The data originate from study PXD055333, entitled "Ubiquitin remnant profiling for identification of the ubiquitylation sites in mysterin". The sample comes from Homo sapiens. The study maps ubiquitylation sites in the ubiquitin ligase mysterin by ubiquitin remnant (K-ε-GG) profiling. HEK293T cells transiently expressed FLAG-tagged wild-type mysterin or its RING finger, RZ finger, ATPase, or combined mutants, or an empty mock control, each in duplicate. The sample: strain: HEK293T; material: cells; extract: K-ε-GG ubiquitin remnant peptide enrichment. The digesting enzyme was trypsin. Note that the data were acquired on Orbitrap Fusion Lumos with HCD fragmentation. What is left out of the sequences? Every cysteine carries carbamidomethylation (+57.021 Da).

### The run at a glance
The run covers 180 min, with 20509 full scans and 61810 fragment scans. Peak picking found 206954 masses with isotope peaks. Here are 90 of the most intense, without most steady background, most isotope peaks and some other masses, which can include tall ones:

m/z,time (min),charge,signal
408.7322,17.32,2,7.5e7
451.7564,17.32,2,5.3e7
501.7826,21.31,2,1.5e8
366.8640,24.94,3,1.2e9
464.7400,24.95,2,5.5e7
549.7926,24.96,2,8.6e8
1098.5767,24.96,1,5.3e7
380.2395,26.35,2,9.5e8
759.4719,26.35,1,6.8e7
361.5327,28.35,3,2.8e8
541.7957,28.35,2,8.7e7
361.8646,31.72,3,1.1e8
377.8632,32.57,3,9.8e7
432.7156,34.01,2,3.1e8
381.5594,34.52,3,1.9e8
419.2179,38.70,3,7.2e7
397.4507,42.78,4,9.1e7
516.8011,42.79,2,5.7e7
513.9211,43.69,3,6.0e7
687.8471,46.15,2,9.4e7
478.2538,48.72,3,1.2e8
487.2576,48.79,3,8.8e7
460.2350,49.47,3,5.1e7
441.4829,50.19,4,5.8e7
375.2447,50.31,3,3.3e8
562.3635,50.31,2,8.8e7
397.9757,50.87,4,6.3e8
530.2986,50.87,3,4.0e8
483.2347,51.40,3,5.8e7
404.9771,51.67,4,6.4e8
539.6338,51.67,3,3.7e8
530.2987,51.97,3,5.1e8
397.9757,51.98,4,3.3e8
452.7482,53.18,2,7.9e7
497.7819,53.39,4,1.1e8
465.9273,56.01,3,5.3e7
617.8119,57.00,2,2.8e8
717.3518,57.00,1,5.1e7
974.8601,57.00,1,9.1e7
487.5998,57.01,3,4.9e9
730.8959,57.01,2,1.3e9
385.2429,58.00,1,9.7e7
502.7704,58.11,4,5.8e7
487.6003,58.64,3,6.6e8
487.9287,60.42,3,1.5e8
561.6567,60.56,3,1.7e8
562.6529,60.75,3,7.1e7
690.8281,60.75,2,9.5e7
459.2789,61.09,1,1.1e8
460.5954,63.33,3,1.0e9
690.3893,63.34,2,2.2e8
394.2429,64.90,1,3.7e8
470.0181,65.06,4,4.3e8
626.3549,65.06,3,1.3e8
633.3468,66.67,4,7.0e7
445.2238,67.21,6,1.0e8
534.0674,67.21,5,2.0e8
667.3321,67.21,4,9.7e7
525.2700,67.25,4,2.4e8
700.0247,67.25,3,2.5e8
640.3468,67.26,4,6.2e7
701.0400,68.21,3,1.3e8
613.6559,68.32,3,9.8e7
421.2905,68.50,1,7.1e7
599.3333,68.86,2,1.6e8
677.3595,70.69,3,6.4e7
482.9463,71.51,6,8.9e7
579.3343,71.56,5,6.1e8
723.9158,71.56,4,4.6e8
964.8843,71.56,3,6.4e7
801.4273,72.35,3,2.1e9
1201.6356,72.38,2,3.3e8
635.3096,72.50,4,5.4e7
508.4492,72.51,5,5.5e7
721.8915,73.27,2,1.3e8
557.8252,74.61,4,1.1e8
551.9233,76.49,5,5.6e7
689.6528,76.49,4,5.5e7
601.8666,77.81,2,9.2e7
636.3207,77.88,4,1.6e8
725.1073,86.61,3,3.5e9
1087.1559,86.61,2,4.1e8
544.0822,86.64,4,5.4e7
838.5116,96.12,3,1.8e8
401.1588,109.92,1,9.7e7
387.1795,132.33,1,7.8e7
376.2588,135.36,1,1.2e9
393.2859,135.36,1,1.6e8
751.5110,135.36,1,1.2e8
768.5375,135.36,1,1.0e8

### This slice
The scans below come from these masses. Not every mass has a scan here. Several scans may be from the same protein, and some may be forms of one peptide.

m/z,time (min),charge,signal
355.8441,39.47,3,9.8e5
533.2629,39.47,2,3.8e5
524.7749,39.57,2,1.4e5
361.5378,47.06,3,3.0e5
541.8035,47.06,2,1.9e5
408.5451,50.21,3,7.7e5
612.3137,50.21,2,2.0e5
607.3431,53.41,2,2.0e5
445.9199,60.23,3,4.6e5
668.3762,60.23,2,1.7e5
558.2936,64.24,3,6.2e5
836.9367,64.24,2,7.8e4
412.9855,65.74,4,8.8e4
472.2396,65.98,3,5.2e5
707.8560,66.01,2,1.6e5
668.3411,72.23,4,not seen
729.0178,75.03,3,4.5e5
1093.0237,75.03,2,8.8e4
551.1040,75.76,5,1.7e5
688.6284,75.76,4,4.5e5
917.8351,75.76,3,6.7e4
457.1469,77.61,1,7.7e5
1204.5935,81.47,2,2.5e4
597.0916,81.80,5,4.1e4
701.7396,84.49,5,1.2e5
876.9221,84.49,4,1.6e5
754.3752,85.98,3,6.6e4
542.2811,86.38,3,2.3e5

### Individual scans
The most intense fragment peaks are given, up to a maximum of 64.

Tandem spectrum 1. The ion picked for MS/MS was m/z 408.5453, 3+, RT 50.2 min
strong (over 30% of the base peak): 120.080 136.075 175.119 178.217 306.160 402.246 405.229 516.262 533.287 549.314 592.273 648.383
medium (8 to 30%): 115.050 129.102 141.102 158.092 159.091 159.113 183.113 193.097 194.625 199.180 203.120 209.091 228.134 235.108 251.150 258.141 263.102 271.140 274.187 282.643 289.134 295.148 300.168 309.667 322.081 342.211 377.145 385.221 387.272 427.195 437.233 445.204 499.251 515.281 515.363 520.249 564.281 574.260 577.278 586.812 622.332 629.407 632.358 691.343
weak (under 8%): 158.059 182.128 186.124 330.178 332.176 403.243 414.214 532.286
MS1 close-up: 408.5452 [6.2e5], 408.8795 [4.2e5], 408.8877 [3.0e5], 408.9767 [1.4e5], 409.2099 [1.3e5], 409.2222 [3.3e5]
Proposed sequence: SK[+114.0429]DFVQVMR (very strong)
Labelled peaks:
ion	m/z
y4	533.29
y1	175.12
y3	405.23
imm. F	120.08
y4-NH3	516.26
y2	306.16
b4	592.27
y2-NH3	289.13
b3	445.20
y1-NH3	158.09
internal DF-CO	235.11
internal VQ	228.13
b3-H2O	427.20
b5	691.34
y5	632.36
y3++	203.12
internal DF	263.10
b4-H2O	574.26
a4	564.28
b2	330.18

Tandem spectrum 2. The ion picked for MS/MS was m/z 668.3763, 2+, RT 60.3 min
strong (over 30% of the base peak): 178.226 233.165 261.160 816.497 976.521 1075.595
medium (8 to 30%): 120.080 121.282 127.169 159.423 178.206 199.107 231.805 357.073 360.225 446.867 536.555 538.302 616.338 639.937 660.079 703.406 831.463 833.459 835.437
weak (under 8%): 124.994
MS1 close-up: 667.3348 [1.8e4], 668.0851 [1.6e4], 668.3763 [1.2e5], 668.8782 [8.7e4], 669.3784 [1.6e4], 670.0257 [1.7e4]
Proposed sequence: FIVCLNK[+114.0429]VTK (strong)
Labelled peaks:
ion	m/z
y8	1075.60
a2	233.17
b2	261.16
y7	976.52
y6	816.50
imm. F	120.08
y5	703.41
y8++	538.30
b3	360.23

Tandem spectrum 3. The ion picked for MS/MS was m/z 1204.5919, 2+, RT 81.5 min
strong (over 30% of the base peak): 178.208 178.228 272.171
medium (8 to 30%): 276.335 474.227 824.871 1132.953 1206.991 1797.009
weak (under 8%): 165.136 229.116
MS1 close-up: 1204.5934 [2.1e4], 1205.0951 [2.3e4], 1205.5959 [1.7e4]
Proposed sequence: DLLLNTMSQEEK[+114.0429]AAYLSDPR (weak)
Labelled peaks:
ion	m/z
y2	272.17
y4	474.23
b2	229.12

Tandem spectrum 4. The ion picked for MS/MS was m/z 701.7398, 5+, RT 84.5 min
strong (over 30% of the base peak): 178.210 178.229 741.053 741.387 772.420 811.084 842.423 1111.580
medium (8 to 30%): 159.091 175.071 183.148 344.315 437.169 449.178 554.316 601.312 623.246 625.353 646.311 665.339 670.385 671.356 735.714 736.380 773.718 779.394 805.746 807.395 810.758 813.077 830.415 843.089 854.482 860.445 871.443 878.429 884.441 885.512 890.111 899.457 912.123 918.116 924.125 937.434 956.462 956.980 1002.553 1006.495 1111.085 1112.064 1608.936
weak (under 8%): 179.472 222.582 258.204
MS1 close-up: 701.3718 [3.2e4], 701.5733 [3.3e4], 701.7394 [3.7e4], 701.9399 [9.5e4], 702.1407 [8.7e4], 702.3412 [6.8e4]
Proposed sequence: SSFDWLTGSSTDPLVDHTSPSSDSLLFAHK[+114.0429]R (strong)
Labelled peaks:
ion	m/z
y19+++ M+1	741.39
y19+++	741.05
y19++ M+1	1111.58
y5	772.42
y14++	830.42
y20+++	779.39
y24+++	890.11
y6	885.51
y16++	956.46
y4	625.35
y3	554.32
y21+++	813.08
b5	623.25
y19++	1111.09
imm. W	159.09
y12++	736.38
b2	175.07
b4	437.17

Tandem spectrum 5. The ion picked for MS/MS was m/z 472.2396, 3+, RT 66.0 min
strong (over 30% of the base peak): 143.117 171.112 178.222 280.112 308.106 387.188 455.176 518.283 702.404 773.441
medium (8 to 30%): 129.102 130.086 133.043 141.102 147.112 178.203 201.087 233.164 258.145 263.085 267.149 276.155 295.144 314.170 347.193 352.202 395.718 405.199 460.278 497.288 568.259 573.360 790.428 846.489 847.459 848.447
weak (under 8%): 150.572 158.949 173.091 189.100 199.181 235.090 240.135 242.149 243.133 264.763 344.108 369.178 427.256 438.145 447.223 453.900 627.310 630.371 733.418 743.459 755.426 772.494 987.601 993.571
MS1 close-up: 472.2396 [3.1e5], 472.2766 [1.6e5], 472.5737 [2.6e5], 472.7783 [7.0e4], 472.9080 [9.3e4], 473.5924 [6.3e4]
Proposed sequence: CFFLSK[+114.0429]IEEK (very strong)
Labelled peaks:
ion	m/z
a2	280.11
b3	455.18
y4	518.28
b2	308.11
y3-H2O	387.19
y2	276.16
y2-H2O	258.15
y1	147.11
y6	847.46
y1-H2O	129.10
y3	405.20
y1-NH3	130.09
a1	133.04
b4	568.26

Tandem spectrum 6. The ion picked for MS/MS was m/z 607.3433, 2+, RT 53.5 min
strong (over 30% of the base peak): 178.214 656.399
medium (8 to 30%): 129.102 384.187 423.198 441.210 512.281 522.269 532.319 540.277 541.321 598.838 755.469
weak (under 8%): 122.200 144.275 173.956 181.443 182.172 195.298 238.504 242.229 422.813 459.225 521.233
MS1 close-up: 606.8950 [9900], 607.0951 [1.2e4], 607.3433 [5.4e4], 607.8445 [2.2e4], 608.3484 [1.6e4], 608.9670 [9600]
Proposed sequence: ESK[+114.0429]VPADLLK (weak)
Labelled peaks:
ion	m/z
y6	656.40
y7	755.47
b4-H2O	540.28
y1-H2O	129.10
precursor-NH3++	598.84
b3-H2O	441.21
b3	459.23

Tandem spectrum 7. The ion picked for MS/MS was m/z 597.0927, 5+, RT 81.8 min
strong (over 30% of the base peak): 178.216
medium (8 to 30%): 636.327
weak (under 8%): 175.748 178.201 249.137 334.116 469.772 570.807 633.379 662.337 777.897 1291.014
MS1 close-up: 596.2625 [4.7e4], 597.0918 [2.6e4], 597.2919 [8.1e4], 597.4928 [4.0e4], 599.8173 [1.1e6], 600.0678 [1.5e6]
Proposed sequence: DSK[+114.0429]PPGNLKECSPWMSDFKVEFLR (very weak) or DSKPPGNLK[+114.0429]ECSPWMSDFKVEFLR (very weak)
Labelled peaks for the first candidate:
ion	m/z
y10++	636.33
y12++	777.90
y9++	570.81
y7++	469.77

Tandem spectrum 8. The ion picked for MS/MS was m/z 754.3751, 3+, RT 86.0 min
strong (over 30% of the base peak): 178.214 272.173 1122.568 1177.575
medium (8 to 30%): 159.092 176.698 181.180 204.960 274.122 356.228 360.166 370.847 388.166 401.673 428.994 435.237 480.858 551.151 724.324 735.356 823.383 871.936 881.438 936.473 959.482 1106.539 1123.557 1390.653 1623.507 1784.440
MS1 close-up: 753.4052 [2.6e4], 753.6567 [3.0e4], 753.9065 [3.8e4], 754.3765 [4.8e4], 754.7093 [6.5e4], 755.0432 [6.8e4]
Proposed sequence: GGSWIQEINVAEK[+114.0429]NWYPR (strong)
Labelled peaks:
ion	m/z
y8	1177.58
y2	272.17
y3	435.24
imm. W	159.09
y5	735.36
y7	1106.54
y13-H2O++	871.94
a4	360.17
b4	388.17

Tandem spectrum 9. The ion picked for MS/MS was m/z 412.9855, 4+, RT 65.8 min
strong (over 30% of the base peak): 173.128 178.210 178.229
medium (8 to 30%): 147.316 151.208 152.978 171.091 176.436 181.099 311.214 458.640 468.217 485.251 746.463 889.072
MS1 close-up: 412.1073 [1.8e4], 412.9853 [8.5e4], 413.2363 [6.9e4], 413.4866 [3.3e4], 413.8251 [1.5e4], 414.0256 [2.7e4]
Proposed sequence: KQNNFSLAMK[+114.0429]LLK (weak) or KQNNFSLAMKLLK[+114.0429] (very weak)
Labelled peaks for the first candidate:
ion	m/z
b4-NH3	468.22
b4	485.25
y5	746.46

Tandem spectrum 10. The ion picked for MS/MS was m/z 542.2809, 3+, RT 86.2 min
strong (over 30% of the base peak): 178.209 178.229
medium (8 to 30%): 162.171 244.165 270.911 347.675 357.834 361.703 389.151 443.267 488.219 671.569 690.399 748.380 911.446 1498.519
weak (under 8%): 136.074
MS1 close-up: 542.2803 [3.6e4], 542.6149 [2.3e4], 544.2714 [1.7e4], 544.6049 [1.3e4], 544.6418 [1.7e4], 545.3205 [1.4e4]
Proposed sequence: VCLDIIYK[+114.0429]MMPK (strong)
Labelled peaks:
ion	m/z
y6	911.45
y2	244.17
internal CLD	389.15
y5	748.38
b4	488.22
imm. Y	136.07

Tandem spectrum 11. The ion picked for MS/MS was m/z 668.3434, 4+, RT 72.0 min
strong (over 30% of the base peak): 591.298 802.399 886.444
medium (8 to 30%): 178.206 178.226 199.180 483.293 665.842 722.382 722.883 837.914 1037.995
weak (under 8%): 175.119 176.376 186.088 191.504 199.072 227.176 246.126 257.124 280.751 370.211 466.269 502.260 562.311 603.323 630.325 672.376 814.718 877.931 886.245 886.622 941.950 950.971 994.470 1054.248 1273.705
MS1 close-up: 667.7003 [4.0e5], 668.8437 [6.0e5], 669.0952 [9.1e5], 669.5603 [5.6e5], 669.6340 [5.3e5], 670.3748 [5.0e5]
Proposed sequence: IIANALSSEPACLAEIEEDK[+114.0429]ARR (very strong)
Labelled peaks:
ion	m/z
y14++	886.44
y12++	802.40
y14+++	591.30
y17++	1038.00
y10++	665.84
y13++	837.91
a2	199.18
y11++ M+1	722.88
y11++	722.38
b5	483.29
y16++	994.47
internal IANA	370.21
y9++	630.33
y15-H2O++	941.95
y15++	950.97
internal AN	186.09
y14-NH3++	877.93
b5-NH3	466.27
internal ANA	257.12
b2	227.18
y1	175.12

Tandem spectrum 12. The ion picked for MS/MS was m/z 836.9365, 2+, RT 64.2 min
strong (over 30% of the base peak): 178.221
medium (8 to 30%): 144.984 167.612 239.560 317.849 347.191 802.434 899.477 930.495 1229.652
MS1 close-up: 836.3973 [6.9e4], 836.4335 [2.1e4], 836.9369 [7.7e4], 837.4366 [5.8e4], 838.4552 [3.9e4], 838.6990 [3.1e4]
Proposed sequence: K[+114.0429]GGSWIQEINVAEK (strong)
Labelled peaks:
ion	m/z
y8	930.50
y10	1229.65
y3	347.19
y7	802.43

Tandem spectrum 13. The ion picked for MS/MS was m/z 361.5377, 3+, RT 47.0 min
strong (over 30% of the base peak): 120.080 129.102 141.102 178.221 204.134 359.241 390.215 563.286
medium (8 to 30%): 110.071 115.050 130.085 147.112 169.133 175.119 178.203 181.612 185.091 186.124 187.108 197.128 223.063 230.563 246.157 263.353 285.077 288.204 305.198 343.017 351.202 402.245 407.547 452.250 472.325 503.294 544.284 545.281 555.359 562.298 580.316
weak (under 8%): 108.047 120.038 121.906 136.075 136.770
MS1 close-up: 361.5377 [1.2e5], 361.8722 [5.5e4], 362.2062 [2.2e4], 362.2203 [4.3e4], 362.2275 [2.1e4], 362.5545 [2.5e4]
Proposed sequence: K[+114.0429]FIQTFGK (very strong)
Labelled peaks:
ion	m/z
y2	204.13
imm. F	120.08
y1-H2O	129.10
y5-NH3	563.29
b2	390.22
y3	351.20
y4	452.25
y2-H2O	186.12
b3	503.29
y1	147.11
y5-H2O	562.30
y1-NH3	130.09
y2-NH3	187.11

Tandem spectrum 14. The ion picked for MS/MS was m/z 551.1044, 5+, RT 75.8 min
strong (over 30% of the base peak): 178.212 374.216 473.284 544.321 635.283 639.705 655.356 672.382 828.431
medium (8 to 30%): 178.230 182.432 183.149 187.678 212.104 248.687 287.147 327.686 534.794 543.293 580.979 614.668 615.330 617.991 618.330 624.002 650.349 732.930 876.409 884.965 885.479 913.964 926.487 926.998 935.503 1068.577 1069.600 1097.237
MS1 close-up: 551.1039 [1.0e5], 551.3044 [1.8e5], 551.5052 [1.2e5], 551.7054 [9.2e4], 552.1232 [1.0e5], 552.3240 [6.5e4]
Proposed sequence: HGDLPDIQIK[+114.0429]HSSLITPLQAVAQR (strong)
Labelled peaks:
ion	m/z
y5	544.32
y4	473.28
y6	672.38
y3	374.22
y6-NH3	655.36
b6	635.28
b14++	828.43
b16+++	624.00
b16++	935.50
b4++	212.10
b15++	884.97
b16-NH3++	927.00
b16-H2O++	926.49

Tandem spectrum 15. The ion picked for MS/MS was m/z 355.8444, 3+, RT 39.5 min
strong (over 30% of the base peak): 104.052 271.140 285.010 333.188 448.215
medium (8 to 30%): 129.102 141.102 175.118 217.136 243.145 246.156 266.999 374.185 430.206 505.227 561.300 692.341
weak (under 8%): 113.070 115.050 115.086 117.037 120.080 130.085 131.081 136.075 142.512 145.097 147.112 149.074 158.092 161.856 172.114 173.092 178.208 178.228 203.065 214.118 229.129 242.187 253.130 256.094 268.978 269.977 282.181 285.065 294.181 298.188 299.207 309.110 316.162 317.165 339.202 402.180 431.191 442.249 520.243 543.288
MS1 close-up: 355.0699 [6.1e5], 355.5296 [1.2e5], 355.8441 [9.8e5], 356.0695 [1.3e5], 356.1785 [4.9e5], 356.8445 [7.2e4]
Proposed sequence: MK[+114.0429]MIDSAR (very strong)
Labelled peaks:
ion	m/z
y4	448.22
y3	333.19
imm. M	104.05
y1	175.12
y5	561.30
b3	505.23
y6	692.34
b2	374.19
y2	246.16
y4-H2O	430.21
y1-NH3	158.09
y2-NH3	229.13
y4-NH3	431.19
y3-NH3	316.16
y5-H2O	543.29
internal DS	203.07

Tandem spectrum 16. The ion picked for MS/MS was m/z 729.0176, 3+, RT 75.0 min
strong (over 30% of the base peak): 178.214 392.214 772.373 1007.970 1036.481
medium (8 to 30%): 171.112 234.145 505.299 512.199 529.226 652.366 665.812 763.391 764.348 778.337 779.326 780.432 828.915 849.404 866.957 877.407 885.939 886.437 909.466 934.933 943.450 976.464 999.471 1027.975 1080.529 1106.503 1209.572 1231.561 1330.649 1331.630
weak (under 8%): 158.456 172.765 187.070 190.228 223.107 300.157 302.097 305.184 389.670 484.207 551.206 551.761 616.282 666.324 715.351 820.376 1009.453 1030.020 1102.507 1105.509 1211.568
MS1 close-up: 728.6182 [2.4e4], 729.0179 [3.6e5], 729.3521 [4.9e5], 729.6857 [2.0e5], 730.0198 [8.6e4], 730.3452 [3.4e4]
Proposed sequence: LGEDNINVVEGNEQFISASK and a sodium ion in place of a proton (+21.982 Da), position not fixed by the fragments (strong)
Labelled peaks:
ion	m/z
y19++	1036.48
y4	392.21
y14++	772.37
y18++	1007.97
y16++ M+1	886.44
y17++	943.45
y6	652.37
b2	171.11
y19-NH3++	1027.98
y10	1080.53
y5	505.30
y11	1231.56
y16++	885.94
y7	780.43
y2	234.15
y15++	828.92
y7-NH3	763.39
y8	909.47
b5-NH3	512.20
y17-NH3++	934.93
b5	529.23
y12++	665.81
b10	1105.51
y11++	616.28
y13++	715.35
y3	305.18
internal GED	302.10
b3	300.16
internal GE	187.07

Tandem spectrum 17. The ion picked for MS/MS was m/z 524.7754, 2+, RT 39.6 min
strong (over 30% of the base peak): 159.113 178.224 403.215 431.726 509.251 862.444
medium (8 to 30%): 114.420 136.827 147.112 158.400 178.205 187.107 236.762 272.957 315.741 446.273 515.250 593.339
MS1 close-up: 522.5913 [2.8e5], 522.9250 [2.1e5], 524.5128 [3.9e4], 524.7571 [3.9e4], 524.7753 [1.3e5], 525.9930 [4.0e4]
Proposed sequence: SVGPDFGK[+114.0429]K (strong)
Labelled peaks:
ion	m/z
a2	159.11
y7	862.44
y6++	403.22
y7++	431.73
y3	446.27
b2	187.11
y4	593.34
y1	147.11

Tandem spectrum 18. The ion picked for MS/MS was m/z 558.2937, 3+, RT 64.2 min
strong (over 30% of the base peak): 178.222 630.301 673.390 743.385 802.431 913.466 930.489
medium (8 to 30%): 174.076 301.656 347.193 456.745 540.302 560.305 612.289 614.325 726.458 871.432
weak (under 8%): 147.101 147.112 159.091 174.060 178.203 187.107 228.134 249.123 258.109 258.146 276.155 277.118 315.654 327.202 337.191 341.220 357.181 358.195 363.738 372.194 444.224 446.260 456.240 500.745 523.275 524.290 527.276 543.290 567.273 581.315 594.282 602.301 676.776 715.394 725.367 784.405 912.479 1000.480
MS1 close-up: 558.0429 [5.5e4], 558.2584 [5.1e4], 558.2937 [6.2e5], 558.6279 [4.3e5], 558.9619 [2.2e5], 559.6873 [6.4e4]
Same neutral mass as scan 12, in a different charge state and at about the same time. The peaks in common include scan 12's y3, y7 and y8.
Proposed sequence: K[+114.0429]GGSWIQEINVAEK (very strong)
Labelled peaks:
ion	m/z
b5	630.30
y7	802.43
y8	930.49
y6	673.39
y8-NH3	913.47
b6	743.39
y8-H2O++	456.75
y5	560.31
y3	347.19
b5-H2O	612.29
b7	871.43
b6-H2O	725.37
y4	446.26
y1	147.11
imm. W	159.09
y8-H2O	912.48
y2	276.16
internal IN	228.13
b8	1000.48
b5++	315.65
b3	357.18
a5	602.30
b8++	500.75
internal INV	327.20
a6	715.39
y2-H2O	258.15
b4	444.22
b6++	372.19
y6++	337.19
internal QE	258.11

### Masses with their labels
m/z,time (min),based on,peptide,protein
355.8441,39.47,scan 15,MK[+114.0429]MIDSAR,PRKDC
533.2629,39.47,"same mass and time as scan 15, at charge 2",MK[+114.0429]MIDSAR,PRKDC
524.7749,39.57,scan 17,SVGPDFGK[+114.0429]K,PRKDC
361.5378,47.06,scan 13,K[+114.0429]FIQTFGK,PRKDC
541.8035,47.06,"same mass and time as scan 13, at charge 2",K[+114.0429]FIQTFGK,PRKDC
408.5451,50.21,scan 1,SK[+114.0429]DFVQVMR,PRKDC
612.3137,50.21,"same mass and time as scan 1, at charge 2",SK[+114.0429]DFVQVMR,PRKDC
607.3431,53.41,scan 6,ESK[+114.0429]VPADLLK (uncertain),"PRKDC, if the peptide is right"
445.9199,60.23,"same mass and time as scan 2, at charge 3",FIVCLNK[+114.0429]VTK,PRKDC
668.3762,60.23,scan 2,FIVCLNK[+114.0429]VTK,PRKDC
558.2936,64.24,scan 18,K[+114.0429]GGSWIQEINVAEK,PRKDC
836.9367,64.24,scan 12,K[+114.0429]GGSWIQEINVAEK,PRKDC
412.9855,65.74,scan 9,KQNNFSLAMK[+114.0429]LLK (only a guess),"PRKDC, if the peptide is right"
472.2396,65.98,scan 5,CFFLSK[+114.0429]IEEK,PRKDC
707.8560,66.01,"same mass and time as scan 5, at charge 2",CFFLSK[+114.0429]IEEK,PRKDC
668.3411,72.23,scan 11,IIANALSSEPACLAEIEEDK[+114.0429]ARR,PRKDC
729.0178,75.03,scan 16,"LGEDNINVVEGNEQFISASK plus a sodium ion in place of a proton (+21.982 Da), site not determined","PRSS1 of Bos taurus, a contaminant"
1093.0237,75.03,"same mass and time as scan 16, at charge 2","LGEDNINVVEGNEQFISASK, carrying a sodium ion in place of a proton (+21.982 Da) at an undetermined site","PRSS1 of Bos taurus, a contaminant"
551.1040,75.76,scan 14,HGDLPDIQIK[+114.0429]HSSLITPLQAVAQR,PRKDC
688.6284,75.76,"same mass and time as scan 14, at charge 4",HGDLPDIQIK[+114.0429]HSSLITPLQAVAQR,PRKDC
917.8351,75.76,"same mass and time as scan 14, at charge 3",HGDLPDIQIK[+114.0429]HSSLITPLQAVAQR,PRKDC
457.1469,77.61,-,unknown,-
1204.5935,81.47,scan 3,DLLLNTMSQEEK[+114.0429]AAYLSDPR (uncertain),"PRKDC, if the peptide is right"
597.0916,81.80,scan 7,DSK[+114.0429]PPGNLKECSPWMSDFKVEFLR (only a guess),"PRKDC, if the peptide is right"
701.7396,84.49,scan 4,SSFDWLTGSSTDPLVDHTSPSSDSLLFAHK[+114.0429]R,PRKDC
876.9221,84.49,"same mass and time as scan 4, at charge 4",SSFDWLTGSSTDPLVDHTSPSSDSLLFAHK[+114.0429]R,PRKDC
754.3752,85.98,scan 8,GGSWIQEINVAEK[+114.0429]NWYPR,PRKDC
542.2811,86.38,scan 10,VCLDIIYK[+114.0429]MMPK,PRKDC

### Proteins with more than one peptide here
- Scans 1, 2, 4, 5, 8, 10, 11, 12, 13, 14, 15, 17 and 18: 12 peptides of DNA-dependent protein kinase catalytic subunit (PRKDC, P78527). These scans cover residues 2360-2369, 2417-2425, 2434-2445, 2654-2684, 2695-2703, 2777-2800, 3187-3196, 3240-3247, 3336-3358, 3631-3638 and 4023-4041 of its 4128 residues. Scans 3, 6, 7 and 9 may belong here too.